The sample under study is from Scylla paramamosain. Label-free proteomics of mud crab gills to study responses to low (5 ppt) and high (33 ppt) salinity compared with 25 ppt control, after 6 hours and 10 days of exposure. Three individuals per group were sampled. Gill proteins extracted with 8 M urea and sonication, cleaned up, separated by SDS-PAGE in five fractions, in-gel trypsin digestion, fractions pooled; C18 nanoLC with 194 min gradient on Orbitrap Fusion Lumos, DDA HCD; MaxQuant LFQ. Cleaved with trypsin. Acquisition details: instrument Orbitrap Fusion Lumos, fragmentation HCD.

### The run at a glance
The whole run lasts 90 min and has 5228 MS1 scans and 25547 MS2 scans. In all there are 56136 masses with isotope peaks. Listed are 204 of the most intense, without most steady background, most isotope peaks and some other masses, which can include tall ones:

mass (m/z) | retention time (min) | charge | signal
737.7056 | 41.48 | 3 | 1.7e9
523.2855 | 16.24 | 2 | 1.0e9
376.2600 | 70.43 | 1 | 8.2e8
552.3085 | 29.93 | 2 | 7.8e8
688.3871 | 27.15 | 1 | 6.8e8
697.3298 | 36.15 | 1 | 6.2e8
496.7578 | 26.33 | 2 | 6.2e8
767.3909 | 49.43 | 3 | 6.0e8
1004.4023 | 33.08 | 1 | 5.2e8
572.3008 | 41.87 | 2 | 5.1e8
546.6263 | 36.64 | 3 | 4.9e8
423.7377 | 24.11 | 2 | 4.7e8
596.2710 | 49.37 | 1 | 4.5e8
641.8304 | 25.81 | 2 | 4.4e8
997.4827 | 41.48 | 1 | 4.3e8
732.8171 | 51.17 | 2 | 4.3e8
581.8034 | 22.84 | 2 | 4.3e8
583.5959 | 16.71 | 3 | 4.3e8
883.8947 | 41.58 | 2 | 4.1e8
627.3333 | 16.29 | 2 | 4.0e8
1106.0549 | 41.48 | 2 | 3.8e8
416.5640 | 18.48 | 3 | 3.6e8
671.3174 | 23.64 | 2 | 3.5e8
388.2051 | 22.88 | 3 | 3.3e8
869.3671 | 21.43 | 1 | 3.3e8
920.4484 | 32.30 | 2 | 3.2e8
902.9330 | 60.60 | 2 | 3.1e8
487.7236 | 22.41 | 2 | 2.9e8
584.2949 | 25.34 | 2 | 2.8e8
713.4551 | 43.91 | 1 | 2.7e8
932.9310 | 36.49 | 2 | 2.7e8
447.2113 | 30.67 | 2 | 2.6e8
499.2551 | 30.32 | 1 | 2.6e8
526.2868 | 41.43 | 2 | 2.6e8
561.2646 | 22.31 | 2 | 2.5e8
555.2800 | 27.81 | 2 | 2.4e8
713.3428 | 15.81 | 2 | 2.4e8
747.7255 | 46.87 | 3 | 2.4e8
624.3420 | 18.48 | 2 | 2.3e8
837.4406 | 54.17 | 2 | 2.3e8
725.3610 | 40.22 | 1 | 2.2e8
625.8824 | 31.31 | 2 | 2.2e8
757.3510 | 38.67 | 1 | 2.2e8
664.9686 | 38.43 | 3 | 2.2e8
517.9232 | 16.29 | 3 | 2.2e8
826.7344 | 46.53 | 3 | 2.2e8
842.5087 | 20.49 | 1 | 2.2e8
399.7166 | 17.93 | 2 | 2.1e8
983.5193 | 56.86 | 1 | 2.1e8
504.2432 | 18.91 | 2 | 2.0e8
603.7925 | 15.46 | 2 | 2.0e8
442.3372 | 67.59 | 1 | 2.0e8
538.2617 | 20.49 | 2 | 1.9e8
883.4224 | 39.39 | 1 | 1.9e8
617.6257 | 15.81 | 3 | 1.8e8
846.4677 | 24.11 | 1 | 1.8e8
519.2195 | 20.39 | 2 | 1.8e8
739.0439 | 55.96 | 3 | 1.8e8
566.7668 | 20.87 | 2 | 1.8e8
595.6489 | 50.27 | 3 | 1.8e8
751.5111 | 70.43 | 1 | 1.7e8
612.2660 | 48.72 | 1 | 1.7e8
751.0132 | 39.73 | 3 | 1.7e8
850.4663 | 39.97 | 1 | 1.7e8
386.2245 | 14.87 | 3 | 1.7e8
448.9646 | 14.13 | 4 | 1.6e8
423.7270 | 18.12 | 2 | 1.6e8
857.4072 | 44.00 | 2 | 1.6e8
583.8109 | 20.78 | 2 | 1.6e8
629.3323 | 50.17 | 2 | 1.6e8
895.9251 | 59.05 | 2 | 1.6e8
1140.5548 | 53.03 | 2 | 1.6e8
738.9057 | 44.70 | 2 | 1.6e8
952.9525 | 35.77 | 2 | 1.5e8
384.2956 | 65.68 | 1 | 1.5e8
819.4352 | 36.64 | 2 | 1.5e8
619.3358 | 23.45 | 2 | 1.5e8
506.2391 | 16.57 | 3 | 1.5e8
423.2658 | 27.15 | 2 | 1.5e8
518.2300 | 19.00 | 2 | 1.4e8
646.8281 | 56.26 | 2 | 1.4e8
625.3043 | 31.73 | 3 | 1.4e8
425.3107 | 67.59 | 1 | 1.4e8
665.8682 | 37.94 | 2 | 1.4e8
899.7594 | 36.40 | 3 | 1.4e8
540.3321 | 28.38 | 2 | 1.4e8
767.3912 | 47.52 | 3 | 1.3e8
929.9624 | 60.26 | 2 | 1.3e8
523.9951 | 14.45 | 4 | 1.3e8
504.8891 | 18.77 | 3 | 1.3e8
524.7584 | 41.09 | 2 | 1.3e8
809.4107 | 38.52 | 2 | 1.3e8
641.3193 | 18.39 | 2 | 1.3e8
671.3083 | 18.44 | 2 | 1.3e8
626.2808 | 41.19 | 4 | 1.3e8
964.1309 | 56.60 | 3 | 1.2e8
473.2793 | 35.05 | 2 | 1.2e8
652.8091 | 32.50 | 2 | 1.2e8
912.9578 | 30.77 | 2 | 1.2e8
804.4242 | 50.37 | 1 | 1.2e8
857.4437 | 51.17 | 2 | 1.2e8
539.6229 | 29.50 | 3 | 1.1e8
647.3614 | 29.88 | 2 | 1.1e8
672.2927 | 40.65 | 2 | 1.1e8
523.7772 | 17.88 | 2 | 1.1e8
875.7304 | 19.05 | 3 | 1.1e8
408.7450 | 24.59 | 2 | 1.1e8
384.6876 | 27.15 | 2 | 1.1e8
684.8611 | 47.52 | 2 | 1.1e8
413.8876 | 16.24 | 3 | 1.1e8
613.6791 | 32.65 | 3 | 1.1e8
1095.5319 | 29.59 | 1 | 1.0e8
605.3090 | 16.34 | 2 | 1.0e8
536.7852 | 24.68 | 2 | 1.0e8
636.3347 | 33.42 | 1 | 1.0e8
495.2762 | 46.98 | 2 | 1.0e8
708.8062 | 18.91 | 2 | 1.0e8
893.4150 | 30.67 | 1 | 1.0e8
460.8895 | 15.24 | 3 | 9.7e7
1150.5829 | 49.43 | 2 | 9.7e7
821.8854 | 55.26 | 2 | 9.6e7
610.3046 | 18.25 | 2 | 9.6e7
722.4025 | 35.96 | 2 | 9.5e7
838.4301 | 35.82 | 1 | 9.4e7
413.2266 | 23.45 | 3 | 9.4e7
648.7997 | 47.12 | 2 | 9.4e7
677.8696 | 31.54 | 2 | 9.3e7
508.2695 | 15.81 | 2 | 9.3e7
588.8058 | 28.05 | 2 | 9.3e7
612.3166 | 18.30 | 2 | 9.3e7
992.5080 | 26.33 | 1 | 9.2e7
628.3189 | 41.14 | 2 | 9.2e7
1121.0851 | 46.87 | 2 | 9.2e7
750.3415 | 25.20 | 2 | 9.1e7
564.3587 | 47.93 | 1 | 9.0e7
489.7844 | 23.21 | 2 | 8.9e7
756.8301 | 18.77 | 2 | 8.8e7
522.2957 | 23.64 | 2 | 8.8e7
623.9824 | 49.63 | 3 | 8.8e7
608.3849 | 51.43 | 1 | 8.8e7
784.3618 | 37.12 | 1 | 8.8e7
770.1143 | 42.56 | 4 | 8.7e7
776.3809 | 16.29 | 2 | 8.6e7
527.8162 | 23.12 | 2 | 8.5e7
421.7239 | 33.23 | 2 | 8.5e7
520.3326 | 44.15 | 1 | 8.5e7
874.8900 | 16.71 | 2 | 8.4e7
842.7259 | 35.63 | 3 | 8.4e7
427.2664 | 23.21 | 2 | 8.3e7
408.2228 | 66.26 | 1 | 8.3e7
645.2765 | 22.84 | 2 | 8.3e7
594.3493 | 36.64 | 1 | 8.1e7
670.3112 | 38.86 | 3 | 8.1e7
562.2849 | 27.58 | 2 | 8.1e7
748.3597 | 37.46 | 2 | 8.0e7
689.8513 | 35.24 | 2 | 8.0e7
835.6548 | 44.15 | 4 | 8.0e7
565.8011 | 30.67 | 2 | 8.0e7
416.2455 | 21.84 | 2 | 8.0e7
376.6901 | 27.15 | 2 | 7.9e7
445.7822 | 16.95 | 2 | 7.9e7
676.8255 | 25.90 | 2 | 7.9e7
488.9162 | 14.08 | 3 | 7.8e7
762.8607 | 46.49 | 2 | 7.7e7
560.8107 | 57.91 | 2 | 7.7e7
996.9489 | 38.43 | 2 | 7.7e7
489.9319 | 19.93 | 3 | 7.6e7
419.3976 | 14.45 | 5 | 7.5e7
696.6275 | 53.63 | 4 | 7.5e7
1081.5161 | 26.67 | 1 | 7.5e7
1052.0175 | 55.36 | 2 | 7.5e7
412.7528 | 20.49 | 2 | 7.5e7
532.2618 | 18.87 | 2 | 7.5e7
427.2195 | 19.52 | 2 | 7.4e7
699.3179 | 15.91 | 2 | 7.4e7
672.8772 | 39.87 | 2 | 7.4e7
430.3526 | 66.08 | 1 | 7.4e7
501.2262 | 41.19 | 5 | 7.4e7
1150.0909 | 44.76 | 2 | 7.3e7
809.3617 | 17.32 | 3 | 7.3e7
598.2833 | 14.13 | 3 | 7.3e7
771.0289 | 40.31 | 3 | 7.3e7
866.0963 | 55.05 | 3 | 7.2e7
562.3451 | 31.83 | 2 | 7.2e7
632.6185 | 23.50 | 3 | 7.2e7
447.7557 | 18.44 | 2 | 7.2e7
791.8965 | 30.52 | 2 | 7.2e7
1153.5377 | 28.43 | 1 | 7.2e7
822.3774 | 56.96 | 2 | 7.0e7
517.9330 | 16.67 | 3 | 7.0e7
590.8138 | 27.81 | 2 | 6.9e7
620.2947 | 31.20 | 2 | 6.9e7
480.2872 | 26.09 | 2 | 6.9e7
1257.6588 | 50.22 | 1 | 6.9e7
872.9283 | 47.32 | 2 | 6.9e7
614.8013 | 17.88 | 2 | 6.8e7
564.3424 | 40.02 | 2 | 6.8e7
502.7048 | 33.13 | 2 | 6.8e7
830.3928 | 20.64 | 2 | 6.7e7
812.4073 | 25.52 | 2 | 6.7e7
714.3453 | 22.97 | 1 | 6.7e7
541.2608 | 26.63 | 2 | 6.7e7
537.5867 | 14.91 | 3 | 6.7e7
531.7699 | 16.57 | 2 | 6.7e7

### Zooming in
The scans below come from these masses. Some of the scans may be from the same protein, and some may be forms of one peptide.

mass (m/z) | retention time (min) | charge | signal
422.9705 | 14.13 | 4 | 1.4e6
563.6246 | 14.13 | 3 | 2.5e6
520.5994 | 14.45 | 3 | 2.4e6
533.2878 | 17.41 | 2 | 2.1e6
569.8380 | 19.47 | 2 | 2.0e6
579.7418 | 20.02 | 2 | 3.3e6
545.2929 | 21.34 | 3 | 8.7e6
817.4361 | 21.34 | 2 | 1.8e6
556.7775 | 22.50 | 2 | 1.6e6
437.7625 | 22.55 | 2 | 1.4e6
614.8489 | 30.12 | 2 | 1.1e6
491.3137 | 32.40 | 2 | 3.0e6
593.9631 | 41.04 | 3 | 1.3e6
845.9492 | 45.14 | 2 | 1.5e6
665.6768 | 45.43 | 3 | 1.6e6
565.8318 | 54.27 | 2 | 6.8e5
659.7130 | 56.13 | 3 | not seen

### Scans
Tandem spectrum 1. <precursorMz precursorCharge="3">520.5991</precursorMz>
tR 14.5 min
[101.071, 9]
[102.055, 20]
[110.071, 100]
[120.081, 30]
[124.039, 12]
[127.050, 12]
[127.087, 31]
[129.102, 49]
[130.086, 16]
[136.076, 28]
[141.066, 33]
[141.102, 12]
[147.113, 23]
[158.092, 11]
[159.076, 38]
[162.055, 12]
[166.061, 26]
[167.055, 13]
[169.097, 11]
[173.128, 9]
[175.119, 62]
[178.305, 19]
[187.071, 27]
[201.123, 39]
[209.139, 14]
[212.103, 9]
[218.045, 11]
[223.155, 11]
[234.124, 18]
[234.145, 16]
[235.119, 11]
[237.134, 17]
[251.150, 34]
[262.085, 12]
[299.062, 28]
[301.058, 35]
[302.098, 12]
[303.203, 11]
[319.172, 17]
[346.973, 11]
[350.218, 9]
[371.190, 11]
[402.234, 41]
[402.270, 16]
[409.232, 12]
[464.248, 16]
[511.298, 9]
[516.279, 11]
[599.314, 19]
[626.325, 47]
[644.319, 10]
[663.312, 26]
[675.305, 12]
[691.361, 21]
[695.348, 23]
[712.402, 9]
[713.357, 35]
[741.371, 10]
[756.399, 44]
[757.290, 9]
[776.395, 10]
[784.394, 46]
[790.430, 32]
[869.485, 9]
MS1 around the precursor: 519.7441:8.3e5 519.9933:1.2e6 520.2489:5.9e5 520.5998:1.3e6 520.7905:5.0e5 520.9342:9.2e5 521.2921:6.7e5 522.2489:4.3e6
Best hit: RPISGDSAIM[+15.9949]NPASK 0.99
Explained peaks: 129.102 (y1-H2O) | 130.086 (y1-NH3) | 147.113 (y1) | 175.119 (b3-H2O 2+) | 234.145 (y2) | 237.134 (b2-NH3) | 350.218 (b3-NH3) | 402.234 (y4) | 511.298 (b5) | 516.279 (y5) | 599.314 (y6-CH4SO) | 626.325 (b6) | 663.312 (y6) | 695.348 (b7-H2O) | 712.402 (y7-CH4SO) | 713.357 (b7) | 756.399 (a8) | 776.395 (y7) | 784.394 (b8)

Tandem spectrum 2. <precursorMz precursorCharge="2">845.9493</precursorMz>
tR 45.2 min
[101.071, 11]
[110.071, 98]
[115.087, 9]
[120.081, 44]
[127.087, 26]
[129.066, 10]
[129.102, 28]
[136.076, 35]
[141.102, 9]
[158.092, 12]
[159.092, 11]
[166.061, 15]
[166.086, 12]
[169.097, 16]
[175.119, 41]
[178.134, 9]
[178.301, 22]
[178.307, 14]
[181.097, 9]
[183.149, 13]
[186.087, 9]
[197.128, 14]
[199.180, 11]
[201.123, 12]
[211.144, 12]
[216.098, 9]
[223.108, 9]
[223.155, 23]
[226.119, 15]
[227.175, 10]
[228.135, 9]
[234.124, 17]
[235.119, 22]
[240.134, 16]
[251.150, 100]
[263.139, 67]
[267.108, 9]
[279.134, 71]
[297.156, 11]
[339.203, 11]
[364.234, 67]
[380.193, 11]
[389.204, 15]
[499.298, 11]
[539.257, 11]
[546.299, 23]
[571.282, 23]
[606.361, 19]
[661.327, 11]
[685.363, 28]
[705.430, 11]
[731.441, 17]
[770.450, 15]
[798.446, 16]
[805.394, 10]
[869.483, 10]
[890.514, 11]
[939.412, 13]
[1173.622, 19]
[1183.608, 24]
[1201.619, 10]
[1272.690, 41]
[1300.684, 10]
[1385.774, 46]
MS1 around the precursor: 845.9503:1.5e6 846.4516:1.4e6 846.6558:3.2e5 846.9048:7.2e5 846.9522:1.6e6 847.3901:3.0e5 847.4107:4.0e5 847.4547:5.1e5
Best hit: LHIIEVGQPAAGNQPF 0.99
Explained peaks: 101.071 (imm Q) | 110.071 (imm H) | 120.081 (imm F) | 166.086 (y1) | 223.155 (a2) | 240.134 (internal-PAA) | 251.150 (b2) | 263.139 (y2) | 297.156 (internal-QPA) | 364.234 (b3) | 539.257 (internal-PAAGNQ) | 606.361 (b5) | 705.430 (b6) | 890.514 (b8)

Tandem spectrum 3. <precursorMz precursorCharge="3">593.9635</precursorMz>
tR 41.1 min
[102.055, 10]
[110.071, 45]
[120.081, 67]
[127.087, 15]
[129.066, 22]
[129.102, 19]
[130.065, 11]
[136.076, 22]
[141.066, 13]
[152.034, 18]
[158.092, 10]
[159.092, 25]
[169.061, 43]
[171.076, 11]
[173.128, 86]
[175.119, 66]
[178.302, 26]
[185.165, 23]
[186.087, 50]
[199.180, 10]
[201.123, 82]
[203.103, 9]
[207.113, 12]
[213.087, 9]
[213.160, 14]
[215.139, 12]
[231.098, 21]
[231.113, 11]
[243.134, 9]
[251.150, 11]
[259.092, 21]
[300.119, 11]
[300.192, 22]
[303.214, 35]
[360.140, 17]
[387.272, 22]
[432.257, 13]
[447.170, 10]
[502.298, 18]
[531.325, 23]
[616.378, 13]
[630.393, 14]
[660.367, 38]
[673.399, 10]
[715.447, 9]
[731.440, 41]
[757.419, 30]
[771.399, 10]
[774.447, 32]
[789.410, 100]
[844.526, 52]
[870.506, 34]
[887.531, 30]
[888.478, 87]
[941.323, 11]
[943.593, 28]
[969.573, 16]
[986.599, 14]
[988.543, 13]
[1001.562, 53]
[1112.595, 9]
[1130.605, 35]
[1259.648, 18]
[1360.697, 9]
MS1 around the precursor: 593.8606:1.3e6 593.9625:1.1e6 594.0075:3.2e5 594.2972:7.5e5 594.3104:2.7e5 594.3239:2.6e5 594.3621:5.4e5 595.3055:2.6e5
Best hit: GQFSTEELVEEVEKR 0.99
Explained peaks: 102.055 (imm E) | 120.081 (imm F) | 158.092 (a2) | 169.061 (b2-NH3) | 175.119 (y1) | 186.087 (b2) | 303.214 (y2) | 360.140 (internal-TEE) | 432.257 (y3) | 447.170 (internal-STEE) | 531.325 (y4) | 660.367 (y5) | 771.399 (y6-H2O) | 789.410 (y6) | 888.478 (y7) | 1001.562 (y8) | 1112.595 (y9-H2O) | 1130.605 (y9) | 1259.648 (y10) | 1360.697 (y11)

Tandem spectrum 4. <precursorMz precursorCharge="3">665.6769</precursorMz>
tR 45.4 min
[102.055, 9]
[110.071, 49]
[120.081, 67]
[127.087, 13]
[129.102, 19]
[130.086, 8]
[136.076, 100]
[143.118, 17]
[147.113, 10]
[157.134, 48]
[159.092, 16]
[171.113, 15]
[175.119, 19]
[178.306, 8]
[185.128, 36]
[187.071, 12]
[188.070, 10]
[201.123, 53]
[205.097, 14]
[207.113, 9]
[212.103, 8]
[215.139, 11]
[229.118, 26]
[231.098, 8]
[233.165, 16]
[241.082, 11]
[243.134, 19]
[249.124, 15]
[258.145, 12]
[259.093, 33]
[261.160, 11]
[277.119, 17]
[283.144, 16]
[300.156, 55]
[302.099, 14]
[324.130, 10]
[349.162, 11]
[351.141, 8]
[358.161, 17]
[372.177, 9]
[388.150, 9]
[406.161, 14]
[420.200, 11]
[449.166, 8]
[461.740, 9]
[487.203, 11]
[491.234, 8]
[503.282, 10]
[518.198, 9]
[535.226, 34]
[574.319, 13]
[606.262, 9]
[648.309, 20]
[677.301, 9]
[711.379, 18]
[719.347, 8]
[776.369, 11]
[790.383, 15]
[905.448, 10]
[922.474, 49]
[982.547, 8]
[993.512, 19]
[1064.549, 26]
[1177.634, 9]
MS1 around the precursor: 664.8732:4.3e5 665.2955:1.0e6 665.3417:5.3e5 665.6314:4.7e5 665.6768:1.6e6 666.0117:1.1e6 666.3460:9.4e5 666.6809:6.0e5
Best hit: LADLEEFIAAPNHADIQK 0.99
Explained peaks: 102.055 (imm E) | 110.071 (imm H) | 120.081 (imm F) | 129.102 (y1-H2O) | 130.086 (y1-NH3) | 147.113 (y1) | 157.134 (a2) | 185.128 (b2) | 258.145 (y2-NH3) | 300.156 (b3) | 324.130 (internal-HAD) | 349.162 (internal-PNH) | 358.161 (internal-DLE) | 372.177 (internal-LEE) | 388.150 (internal-EEF-H2O) | 406.161 (internal-EEF) | 420.200 (internal-APNH) | 461.740 (y8 2+) | 487.203 (internal-DLEE) | 503.282 (y4) | 535.226 (internal-PNHAD) | 574.319 (y5) | 648.309 (internal-PNHADI) | 711.379 (y6) | 905.448 (y8-NH3) | 922.474 (y8) | 993.512 (y9) | 1064.549 (y10) | 1177.634 (y11)

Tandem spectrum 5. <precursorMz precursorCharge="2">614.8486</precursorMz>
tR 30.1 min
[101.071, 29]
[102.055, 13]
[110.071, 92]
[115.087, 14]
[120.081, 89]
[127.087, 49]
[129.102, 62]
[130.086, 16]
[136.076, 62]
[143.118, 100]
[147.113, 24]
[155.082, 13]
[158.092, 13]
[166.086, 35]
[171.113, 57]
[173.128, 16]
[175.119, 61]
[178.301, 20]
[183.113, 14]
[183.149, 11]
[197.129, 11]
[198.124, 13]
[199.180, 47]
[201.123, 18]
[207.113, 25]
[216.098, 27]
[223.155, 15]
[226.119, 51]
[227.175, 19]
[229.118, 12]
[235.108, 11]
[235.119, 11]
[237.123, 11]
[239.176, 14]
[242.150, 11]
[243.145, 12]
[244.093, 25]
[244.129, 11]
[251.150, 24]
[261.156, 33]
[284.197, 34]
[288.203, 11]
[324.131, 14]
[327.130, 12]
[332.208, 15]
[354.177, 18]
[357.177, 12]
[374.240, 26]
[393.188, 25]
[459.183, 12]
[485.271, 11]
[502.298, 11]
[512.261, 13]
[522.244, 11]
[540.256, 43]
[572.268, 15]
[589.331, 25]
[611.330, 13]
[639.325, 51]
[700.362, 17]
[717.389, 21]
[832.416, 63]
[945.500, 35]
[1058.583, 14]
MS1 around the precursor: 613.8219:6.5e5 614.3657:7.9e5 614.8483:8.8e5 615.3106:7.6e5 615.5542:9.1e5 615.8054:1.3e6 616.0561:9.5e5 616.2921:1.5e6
Best hit: GILLDQSQLNK 0.99
Explained peaks: 101.071 (imm Q) | 129.102 (y1-H2O) | 130.086 (y1-NH3) | 143.118 (a2) | 147.113 (y1) | 171.113 (b2) | 243.145 (y2-H2O) | 244.129 (y2-NH3) | 261.156 (y2) | 284.197 (b3) | 357.177 (internal-LDQ) | 374.240 (y3) | 459.183 (internal-DQSQ) | 485.271 (y4-NH3) | 502.298 (y4) | 589.331 (y5) | 700.362 (y6-NH3) | 717.389 (y6) | 832.416 (y7) | 945.500 (y8) | 1058.583 (y9)

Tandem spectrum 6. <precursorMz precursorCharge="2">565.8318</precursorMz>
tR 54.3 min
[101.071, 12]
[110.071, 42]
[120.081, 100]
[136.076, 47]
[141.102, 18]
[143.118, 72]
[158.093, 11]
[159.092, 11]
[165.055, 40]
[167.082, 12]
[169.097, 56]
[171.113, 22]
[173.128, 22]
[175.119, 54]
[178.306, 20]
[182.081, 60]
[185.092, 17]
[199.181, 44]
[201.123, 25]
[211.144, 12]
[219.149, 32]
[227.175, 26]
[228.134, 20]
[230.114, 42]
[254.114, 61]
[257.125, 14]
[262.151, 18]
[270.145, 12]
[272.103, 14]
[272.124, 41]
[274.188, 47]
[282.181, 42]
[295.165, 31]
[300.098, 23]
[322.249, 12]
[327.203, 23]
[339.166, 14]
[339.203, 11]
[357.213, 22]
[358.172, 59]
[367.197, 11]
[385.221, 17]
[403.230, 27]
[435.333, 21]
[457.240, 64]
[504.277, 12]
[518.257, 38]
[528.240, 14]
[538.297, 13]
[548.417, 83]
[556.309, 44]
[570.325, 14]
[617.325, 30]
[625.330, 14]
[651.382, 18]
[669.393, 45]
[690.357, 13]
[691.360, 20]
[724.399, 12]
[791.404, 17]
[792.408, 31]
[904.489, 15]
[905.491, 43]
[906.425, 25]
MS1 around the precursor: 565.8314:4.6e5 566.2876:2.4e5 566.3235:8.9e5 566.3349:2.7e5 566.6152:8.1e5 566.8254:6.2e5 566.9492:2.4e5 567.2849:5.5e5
Best hit: LLLTWLESR 0.90
Explained peaks: 158.093 (y1-NH3) | 159.092 (imm W) | 175.119 (y1) | 199.181 (a2) | 227.175 (b2) | 262.151 (y2) | 322.249 (b3-H2O) | 504.277 (y4) | 690.357 (y5) | 791.404 (y6) | 904.489 (y7)

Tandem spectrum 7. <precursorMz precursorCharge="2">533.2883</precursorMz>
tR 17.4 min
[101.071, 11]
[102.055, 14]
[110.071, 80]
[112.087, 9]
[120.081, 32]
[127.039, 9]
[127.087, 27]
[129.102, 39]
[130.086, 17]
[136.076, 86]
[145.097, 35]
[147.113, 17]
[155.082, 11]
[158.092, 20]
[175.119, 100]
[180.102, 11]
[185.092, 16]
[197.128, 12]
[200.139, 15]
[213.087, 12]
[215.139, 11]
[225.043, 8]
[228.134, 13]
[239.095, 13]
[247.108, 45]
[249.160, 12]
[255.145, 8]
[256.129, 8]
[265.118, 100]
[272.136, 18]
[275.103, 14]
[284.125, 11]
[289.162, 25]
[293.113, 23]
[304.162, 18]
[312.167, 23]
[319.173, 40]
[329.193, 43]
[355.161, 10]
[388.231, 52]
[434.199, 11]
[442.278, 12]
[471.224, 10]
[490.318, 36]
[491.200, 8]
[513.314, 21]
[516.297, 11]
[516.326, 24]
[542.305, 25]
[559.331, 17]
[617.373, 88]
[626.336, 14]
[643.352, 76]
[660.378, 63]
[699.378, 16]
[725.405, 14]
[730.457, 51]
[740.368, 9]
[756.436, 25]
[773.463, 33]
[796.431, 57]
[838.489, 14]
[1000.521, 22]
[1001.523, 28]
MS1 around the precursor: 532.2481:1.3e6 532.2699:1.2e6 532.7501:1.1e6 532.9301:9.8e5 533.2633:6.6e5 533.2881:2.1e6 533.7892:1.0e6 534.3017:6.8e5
Best hit: EYITK[+43.0058]VNR 0.90
Explained peaks: 102.055 (a1) | 112.087 (imm R-NH3) | 136.076 (imm Y) | 158.092 (y1-NH3) | 175.119 (y1) | 265.118 (a2) | 272.136 (y2-NH3) | 275.103 (b2-H2O) | 289.162 (y2) | 293.113 (b2) | 388.231 (y3) | 542.305 (y4-NH3) | 559.331 (y4) | 643.352 (y5-NH3) | 660.378 (y5) | 756.436 (y6-NH3) | 773.463 (y6)

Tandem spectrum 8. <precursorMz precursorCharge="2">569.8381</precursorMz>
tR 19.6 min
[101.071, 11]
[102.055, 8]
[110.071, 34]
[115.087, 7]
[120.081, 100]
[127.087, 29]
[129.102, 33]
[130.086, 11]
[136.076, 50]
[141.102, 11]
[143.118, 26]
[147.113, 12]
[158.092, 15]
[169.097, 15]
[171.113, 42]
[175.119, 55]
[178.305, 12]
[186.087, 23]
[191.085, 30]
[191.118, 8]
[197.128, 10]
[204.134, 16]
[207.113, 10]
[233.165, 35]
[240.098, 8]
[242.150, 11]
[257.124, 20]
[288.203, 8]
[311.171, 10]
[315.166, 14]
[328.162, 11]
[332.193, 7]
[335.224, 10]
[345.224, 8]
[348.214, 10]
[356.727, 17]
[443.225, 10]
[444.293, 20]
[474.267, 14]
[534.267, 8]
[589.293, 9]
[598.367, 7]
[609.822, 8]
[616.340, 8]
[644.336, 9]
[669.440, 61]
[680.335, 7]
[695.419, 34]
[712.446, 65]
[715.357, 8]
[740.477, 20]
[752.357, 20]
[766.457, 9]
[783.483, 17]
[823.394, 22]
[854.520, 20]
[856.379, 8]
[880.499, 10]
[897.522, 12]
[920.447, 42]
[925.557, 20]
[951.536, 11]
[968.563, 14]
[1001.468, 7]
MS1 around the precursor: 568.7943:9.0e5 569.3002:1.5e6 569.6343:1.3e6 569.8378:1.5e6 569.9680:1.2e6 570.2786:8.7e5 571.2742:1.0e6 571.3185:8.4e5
Best hit: VAANAPK[+43.0058]GVLR 0.90
Explained peaks: 143.118 (a2) | 158.092 (y1-NH3) | 171.113 (b2) | 175.119 (y1) | 242.150 (b3) | 257.124 (internal-AAN) | 288.203 (y2) | 328.162 (internal-AANA) | 348.214 (y6-NH3 2+) | 356.727 (y6 2+) | 444.293 (y4) | 474.267 (b10-NH3 2+) | 598.367 (y5-NH3) | 695.419 (y6-NH3) | 712.446 (y6) | 766.457 (y7-NH3) | 783.483 (y7) | 880.499 (y8-NH3) | 897.522 (y8) | 951.536 (y9-NH3) | 968.563 (y9)

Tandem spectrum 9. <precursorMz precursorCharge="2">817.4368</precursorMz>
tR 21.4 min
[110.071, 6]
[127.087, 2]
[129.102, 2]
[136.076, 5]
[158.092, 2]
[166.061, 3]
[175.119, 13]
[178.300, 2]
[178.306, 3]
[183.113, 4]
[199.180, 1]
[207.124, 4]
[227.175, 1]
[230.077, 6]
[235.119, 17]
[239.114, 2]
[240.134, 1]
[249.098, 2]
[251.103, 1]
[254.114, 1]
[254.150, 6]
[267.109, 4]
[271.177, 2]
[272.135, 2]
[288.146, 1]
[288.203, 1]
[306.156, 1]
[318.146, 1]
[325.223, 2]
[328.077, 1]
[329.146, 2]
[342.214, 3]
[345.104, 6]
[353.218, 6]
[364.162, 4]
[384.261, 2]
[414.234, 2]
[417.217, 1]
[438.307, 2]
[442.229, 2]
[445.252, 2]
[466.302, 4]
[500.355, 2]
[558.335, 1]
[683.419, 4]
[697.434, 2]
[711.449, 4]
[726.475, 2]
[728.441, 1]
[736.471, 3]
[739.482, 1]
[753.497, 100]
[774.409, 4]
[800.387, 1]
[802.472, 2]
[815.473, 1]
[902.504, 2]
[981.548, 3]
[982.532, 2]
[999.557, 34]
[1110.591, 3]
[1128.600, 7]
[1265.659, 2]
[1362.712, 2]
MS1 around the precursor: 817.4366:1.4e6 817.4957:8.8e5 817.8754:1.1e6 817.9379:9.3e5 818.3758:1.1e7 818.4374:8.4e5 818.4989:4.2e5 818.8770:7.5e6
Best hit: VTAPHEPSSGIIGVNR 0.99
Explained peaks: 110.071 (imm H) | 158.092 (y1-NH3) | 175.119 (y1) | 183.113 (b2-H2O) | 254.150 (b3-H2O) | 272.135 (y2-NH3) | 306.156 (internal-APH) | 329.146 (internal-PSSG) | 364.162 (internal-PHE) | 442.229 (internal-PSSGI) | 445.252 (y4) | 558.335 (y5) | 728.441 (y7) | 815.473 (y8) | 902.504 (y9) | 981.548 (y10-H2O) | 982.532 (y10-NH3) | 999.557 (y10) | 1110.591 (y11-H2O) | 1128.600 (y11) | 1265.659 (y12) | 1362.712 (y13)

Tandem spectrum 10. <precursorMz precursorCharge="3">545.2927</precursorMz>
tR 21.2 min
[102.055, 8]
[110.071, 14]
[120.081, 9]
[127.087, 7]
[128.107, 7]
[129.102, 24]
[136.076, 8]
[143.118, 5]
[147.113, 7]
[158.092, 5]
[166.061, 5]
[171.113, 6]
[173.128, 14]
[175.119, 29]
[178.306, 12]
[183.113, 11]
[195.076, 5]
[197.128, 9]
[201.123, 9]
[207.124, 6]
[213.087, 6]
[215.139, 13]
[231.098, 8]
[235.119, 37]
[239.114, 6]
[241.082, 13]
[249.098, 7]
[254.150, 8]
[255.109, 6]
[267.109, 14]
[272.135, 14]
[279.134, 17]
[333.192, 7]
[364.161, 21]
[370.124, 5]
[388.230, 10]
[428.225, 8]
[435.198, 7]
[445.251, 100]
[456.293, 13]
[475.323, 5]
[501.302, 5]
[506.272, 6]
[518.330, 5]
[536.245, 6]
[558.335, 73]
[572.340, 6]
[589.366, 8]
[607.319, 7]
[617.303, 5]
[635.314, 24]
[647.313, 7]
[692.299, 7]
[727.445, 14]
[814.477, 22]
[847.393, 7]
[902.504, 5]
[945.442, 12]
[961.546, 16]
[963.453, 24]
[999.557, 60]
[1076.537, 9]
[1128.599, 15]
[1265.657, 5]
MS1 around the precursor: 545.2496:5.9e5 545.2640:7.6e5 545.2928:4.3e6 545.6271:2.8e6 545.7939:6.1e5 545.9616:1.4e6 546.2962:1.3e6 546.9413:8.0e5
The same neutral mass as scan 9, in a different charge state and at about the same time. Recurring here: that scan's y1, y4, y5, y9, y10, y11 and y12.
Best hit: VTAPHEPSSGIIGVNR 0.99
Explained peaks: 102.055 (imm E) | 110.071 (imm H) | 143.118 (internal-GI-CO) | 158.092 (y1-NH3) | 171.113 (internal-GI) | 173.128 (a2) | 175.119 (y1) | 183.113 (b2-H2O) | 201.123 (b2) | 207.124 (internal-PH-CO) | 235.119 (internal-PH) | 239.114 (internal-HE-CO) | 249.098 (internal-HE-H2O) | 254.150 (b3-H2O) | 267.109 (internal-HE) | 272.135 (y2-NH3) | 364.161 (internal-PHE) | 388.230 (y3) | 428.225 (y4-NH3) | 435.198 (internal-APHE) | 445.251 (y4) | 506.272 (b5) | 558.335 (y5) | 607.319 (a6) | 617.303 (b6-H2O) | 635.314 (b6) | 902.504 (y9) | 945.442 (b10-H2O) | 963.453 (b10) | 999.557 (y10) | 1076.537 (b11) | 1128.599 (y11) | 1265.657 (y12)

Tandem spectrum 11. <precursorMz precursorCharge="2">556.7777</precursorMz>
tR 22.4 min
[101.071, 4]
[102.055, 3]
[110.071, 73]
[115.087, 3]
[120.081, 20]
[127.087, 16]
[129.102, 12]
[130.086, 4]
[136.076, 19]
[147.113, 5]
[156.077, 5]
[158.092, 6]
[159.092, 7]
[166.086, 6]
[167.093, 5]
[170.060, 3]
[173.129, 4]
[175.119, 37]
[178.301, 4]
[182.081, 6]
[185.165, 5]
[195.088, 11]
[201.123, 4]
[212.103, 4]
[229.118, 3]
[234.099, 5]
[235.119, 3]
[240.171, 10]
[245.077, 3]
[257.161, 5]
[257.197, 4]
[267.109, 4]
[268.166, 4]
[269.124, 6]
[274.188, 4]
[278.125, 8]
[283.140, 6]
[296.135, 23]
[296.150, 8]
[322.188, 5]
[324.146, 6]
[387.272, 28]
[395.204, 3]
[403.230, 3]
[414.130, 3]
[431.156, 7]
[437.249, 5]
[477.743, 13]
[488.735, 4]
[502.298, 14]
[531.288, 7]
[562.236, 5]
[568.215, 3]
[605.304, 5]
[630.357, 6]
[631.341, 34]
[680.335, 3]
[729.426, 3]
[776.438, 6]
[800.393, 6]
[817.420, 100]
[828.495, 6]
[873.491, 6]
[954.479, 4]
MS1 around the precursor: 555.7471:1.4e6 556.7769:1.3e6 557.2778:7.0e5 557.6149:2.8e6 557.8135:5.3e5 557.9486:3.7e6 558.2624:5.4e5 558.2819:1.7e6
Best hit: TGHWEDLVR 0.99
Explained peaks: 102.055 (imm E) | 110.071 (imm H) | 158.092 (y1-NH3) | 159.092 (imm W) | 167.093 (internal-GH-CO) | 175.119 (y1) | 195.088 (internal-GH) | 201.123 (internal-DL-CO) | 229.118 (internal-DL) | 245.077 (internal-ED) | 257.161 (y2-NH3) | 274.188 (y2) | 278.125 (b3-H2O) | 296.135 (b3) | 296.150 (internal-HW-CO) | 324.146 (internal-HW) | 387.272 (y3) | 431.156 (internal-WED) | 477.743 (y7 2+) | 502.298 (y4) | 568.215 (internal-HWED) | 631.341 (y5) | 800.393 (y6-NH3) | 817.420 (y6) | 954.479 (y7)

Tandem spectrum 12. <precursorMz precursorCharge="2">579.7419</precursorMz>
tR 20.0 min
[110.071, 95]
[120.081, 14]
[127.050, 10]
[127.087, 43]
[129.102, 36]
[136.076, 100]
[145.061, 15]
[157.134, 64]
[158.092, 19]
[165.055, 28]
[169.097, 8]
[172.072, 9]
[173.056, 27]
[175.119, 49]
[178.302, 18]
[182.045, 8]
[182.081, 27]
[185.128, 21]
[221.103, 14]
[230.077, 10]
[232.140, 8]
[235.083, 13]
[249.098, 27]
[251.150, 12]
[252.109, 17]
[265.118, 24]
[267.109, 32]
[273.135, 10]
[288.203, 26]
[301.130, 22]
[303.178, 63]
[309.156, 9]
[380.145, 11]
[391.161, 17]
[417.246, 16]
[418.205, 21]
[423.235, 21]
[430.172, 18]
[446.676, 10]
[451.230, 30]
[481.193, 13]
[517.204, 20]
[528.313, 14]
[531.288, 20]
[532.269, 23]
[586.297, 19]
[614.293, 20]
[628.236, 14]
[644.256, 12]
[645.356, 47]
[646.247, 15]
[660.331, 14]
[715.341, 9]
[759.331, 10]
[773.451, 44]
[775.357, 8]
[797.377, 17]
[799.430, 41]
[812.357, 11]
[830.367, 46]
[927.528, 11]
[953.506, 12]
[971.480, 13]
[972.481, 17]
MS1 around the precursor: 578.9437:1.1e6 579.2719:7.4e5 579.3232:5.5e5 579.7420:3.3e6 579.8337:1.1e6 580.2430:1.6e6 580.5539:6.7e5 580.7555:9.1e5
Best hit: ALEHYTDM[+15.9949]Y 0.90
Explained peaks: 110.071 (imm H) | 136.076 (imm Y) | 157.134 (a2) | 182.081 (y1) | 185.128 (b2) | 265.118 (y2-CH4SO) | 380.145 (y3-CH4SO) | 423.235 (a4) | 430.172 (internal-EHY) | 451.230 (b4) | 481.193 (y4-CH4SO) | 517.204 (internal-HYTD) | 586.297 (a5) | 614.293 (b5) | 644.256 (y5-CH4SO) | 715.341 (b6) | 812.357 (b7-H2O) | 830.367 (b7)

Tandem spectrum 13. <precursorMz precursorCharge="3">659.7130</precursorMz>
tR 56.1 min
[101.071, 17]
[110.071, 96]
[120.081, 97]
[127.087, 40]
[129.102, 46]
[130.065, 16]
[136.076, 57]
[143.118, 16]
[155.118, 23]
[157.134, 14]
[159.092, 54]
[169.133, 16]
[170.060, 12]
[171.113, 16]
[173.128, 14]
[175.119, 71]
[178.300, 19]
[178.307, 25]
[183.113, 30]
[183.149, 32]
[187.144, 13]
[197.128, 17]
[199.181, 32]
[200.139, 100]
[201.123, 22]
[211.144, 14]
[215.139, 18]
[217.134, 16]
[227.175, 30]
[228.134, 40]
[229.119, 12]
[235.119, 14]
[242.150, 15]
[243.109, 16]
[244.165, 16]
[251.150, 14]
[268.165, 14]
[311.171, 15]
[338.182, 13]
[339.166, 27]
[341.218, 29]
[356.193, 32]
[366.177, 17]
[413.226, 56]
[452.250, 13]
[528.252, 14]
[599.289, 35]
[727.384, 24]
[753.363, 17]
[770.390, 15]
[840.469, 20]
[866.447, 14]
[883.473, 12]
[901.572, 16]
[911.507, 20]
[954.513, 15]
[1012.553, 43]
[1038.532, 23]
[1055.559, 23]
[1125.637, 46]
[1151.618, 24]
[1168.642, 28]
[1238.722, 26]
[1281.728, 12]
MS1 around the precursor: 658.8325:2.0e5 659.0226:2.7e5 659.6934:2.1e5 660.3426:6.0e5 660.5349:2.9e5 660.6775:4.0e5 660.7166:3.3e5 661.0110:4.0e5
Best hit: NLQNLLILTAIK[+43.0058]ADHTR 0.90
Explained peaks: 101.071 (imm Q) | 110.071 (imm H) | 175.119 (y1) | 200.139 (a2) | 228.134 (b2) | 338.182 (b3-H2O) | 339.166 (b3-NH3) | 341.218 (internal-NLL) | 356.193 (b3) | 413.226 (y3) | 528.252 (y4) | 599.289 (y5) | 753.363 (y6-NH3) | 770.390 (y6) | 866.447 (y7-NH3) | 883.473 (y7) | 954.513 (y8) | 1038.532 (y9-NH3) | 1055.559 (y9) | 1151.618 (y10-NH3) | 1168.642 (y10) | 1281.728 (y11)

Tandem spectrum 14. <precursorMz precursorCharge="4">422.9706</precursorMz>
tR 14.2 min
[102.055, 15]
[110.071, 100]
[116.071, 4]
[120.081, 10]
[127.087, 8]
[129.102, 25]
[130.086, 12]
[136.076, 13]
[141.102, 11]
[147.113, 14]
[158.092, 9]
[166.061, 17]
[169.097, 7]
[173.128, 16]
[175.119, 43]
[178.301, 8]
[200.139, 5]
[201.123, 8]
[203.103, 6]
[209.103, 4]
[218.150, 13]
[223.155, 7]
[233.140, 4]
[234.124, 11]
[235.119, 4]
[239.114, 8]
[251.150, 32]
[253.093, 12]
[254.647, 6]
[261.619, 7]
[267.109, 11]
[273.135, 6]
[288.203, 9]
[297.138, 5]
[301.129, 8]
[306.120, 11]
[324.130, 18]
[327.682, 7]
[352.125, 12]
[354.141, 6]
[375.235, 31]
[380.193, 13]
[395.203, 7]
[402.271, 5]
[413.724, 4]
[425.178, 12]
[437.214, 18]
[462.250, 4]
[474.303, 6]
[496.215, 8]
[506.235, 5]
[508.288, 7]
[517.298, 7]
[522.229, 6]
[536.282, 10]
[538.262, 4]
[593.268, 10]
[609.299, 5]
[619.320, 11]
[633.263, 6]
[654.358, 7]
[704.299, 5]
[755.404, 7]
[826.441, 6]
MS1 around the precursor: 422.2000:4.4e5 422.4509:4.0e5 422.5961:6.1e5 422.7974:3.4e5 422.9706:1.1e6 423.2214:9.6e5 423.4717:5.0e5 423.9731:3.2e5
Best hit: IHEGVTEPATHDAIAK 0.99
Explained peaks: 102.055 (imm E) | 110.071 (imm H) | 129.102 (y1-H2O) | 130.086 (y1-NH3) | 147.113 (y1) | 200.139 (y2-H2O) | 201.123 (y2-NH3) | 218.150 (y2) | 223.155 (a2) | 233.140 (b2-H2O) | 251.150 (b2) | 306.120 (internal-HEG-H2O) | 324.130 (internal-HEG) | 327.682 (y6 2+) | 354.141 (internal-THD) | 380.193 (b3) | 402.271 (y4) | 413.724 (y8 2+) | 425.178 (internal-ATHD) | 437.214 (b4) | 462.250 (y9 2+) | 508.288 (a5) | 517.298 (y5) | 522.229 (internal-PATHD) | 536.282 (b5) | 593.268 (internal-PATHDA) | 619.320 (b6-H2O) | 654.358 (y6) | 755.404 (y7) | 826.441 (y8)

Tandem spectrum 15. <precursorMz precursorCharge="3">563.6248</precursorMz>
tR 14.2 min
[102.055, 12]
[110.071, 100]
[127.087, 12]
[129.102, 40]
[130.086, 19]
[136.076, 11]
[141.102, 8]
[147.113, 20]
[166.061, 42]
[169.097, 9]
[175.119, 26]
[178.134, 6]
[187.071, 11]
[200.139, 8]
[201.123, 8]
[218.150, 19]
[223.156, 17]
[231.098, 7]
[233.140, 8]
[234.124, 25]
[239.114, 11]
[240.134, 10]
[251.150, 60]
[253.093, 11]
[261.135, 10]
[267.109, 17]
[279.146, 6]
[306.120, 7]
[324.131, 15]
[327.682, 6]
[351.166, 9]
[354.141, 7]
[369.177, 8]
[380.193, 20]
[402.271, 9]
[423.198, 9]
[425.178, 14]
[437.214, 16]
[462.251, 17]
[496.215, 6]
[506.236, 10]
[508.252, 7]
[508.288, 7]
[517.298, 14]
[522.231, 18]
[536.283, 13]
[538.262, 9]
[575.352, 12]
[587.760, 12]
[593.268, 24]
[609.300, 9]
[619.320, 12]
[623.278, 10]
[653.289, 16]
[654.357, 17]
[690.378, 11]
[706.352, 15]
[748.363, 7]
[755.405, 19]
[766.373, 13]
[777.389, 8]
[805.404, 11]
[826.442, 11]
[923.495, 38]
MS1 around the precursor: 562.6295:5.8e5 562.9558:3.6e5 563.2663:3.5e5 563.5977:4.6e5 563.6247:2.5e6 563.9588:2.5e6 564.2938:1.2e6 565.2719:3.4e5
The same neutral mass as scan 14, at another charge and at about the same time. Shared peaks include scan 14's y2, y4, y5, y6, y6 2+, y7, y8 and y9 2+.
Best hit: IHEGVTEPATHDAIAK 0.99
Explained peaks: 102.055 (imm E) | 110.071 (imm H) | 129.102 (y1-H2O) | 130.086 (y1-NH3) | 141.102 (internal-PA-CO) | 147.113 (y1) | 169.097 (internal-PA) | 187.071 (internal-EG) | 200.139 (y2-H2O) | 201.123 (y2-NH3) | 218.150 (y2) | 223.156 (a2) | 231.098 (internal-TE) | 233.140 (b2-H2O) | 239.114 (internal-TH) | 251.150 (b2) | 253.093 (internal-HD) | 267.109 (internal-HE) | 306.120 (internal-HEG-H2O) | 324.131 (internal-HEG) | 327.682 (y6 2+) | 354.141 (internal-THD) | 380.193 (b3) | 402.271 (y4) | 423.198 (internal-HEGV) | 425.178 (internal-ATHD) | 437.214 (b4) | 462.251 (y9 2+) | 508.288 (a5) | 517.298 (y5) | 522.231 (internal-PATHD) | 536.283 (b5) | 593.268 (internal-PATHDA) | 619.320 (b6-H2O) | 654.357 (y6) | 748.363 (b7-H2O) | 755.405 (y7) | 766.373 (b7) | 826.442 (y8) | 923.495 (y9)

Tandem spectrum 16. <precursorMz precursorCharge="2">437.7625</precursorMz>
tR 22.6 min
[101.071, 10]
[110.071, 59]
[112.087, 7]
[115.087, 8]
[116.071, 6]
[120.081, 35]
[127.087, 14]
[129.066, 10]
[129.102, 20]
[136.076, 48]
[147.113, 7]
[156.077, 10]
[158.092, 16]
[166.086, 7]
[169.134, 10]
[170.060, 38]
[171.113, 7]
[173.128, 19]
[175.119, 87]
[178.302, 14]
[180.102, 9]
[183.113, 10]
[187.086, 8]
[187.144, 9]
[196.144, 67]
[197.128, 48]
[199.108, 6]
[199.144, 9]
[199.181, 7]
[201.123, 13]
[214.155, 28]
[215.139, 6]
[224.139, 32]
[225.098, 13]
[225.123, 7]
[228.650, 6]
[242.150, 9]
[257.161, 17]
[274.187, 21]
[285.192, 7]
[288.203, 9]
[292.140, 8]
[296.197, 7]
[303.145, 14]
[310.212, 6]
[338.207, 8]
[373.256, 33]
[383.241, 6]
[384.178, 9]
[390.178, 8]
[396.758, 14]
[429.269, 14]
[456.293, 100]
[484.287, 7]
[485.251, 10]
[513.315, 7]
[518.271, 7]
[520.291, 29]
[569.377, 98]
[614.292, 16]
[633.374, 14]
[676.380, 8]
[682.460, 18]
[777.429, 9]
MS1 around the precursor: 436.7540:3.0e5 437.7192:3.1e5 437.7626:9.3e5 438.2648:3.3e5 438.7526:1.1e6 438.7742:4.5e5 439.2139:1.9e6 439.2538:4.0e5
Best hit: QLIM[+15.9949]VVR 0.99
Explained peaks: 101.071 (a1) | 112.087 (imm R-NH3) | 158.092 (y1-NH3) | 175.119 (y1) | 214.155 (a2) | 224.139 (b2-H2O) | 225.123 (b2-NH3) | 242.150 (b2) | 257.161 (y2-NH3) | 274.187 (y2) | 338.207 (b3-NH3) | 373.256 (y3) | 456.293 (y4-CH4SO) | 520.291 (y4) | 569.377 (y5-CH4SO) | 633.374 (y5) | 682.460 (y6-CH4SO)

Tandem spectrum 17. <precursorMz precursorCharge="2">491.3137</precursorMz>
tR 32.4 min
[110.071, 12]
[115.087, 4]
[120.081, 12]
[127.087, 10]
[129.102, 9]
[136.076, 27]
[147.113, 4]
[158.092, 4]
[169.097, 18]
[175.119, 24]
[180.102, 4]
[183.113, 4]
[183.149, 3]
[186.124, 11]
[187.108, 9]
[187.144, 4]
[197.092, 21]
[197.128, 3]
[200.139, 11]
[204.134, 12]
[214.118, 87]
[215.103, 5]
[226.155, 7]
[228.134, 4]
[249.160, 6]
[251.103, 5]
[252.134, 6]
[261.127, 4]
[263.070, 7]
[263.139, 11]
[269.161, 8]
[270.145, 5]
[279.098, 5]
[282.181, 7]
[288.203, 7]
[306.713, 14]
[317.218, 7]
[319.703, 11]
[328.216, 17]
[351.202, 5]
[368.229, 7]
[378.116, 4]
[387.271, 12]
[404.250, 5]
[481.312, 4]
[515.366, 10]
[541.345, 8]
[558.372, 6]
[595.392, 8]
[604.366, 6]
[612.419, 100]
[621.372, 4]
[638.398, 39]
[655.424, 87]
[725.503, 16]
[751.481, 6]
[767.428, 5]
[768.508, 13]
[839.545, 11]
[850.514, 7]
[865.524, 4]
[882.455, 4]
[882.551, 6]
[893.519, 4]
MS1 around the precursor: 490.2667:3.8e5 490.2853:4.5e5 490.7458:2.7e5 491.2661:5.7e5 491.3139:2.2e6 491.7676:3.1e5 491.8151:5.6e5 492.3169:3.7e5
Best hit: VNIPK[+43.0058]VLR 0.90
Explained peaks: 158.092 (y1-NH3) | 175.119 (y1) | 186.124 (a2) | 197.092 (b2-NH3) | 200.139 (internal-NI-CO) | 214.118 (b2) | 228.134 (internal-NI) | 269.161 (internal-PK[+43.0058]) | 288.203 (y2) | 319.703 (y5-NH3 2+) | 328.216 (y5 2+) | 368.229 (internal-PK[+43.0058]V) | 387.271 (y3) | 481.312 (internal-IPK[+43.0058]V) | 541.345 (y4-NH3) | 558.372 (y4) | 638.398 (y5-NH3) | 655.424 (y5) | 751.481 (y6-NH3) | 768.508 (y6) | 865.524 (y7-NH3) | 882.551 (y7)

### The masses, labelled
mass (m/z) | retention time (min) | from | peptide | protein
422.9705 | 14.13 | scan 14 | IHEGVTEPATHDAIAK | Clathrin heavy chain (A0AAW0TFG8)
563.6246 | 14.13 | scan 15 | IHEGVTEPATHDAIAK | Clathrin heavy chain (A0AAW0TFG8)
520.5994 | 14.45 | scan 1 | RPISGDSAIM[+15.9949]NPASK | Clathrin heavy chain (A0AAW0TFG8)
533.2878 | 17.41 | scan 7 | EYITK[+43.0058]VNR | Clathrin heavy chain (A0AAW0TFG8)
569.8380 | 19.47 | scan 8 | VAANAPK[+43.0058]GVLR | Clathrin heavy chain (A0AAW0TFG8)
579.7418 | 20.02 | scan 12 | ALEHYTDM[+15.9949]Y | Clathrin heavy chain (A0AAW0TFG8)
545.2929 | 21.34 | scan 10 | VTAPHEPSSGIIGVNR | Clathrin heavy chain (A0AAW0TFG8)
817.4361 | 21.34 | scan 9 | VTAPHEPSSGIIGVNR | Clathrin heavy chain (A0AAW0TFG8)
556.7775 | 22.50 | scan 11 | TGHWEDLVR | Clathrin heavy chain (A0AAW0TFG8)
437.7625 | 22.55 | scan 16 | QLIM[+15.9949]VVR | Clathrin heavy chain (A0AAW0TFG8)
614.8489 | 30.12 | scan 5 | GILLDQSQLNK | Clathrin heavy chain (A0AAW0TFG8)
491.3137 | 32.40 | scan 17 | VNIPK[+43.0058]VLR | Clathrin heavy chain (A0AAW0TFG8)
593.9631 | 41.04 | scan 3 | GQFSTEELVEEVEKR | Clathrin heavy chain (A0AAW0TFG8)
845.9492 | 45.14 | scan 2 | LHIIEVGQPAAGNQPF | Clathrin heavy chain (A0AAW0TFG8)
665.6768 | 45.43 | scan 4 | LADLEEFIAAPNHADIQK | Clathrin heavy chain (A0AAW0TFG8)
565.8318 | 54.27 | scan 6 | LLLTWLESR | Clathrin heavy chain (A0AAW0TFG8)
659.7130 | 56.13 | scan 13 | NLQNLLILTAIK[+43.0058]ADHTR | Clathrin heavy chain (A0AAW0TFG8)

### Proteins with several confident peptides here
- Scans 1, 2, 3, 4, 5, 6, 7, 8, 9, 10, 11, 12, 13, 14, 15, 16 and 17: 15 peptides of Clathrin heavy chain (O3P69_010725, A0AAW0TFG8). These scans cover residues 70-84, 234-249, 311-326, 389-399, 425-435, 632-640, 837-858, 863-887, 1029-1045, 1153-1161, 1189-1206, 1349-1356 and 1611-1618 of its 1683 residues.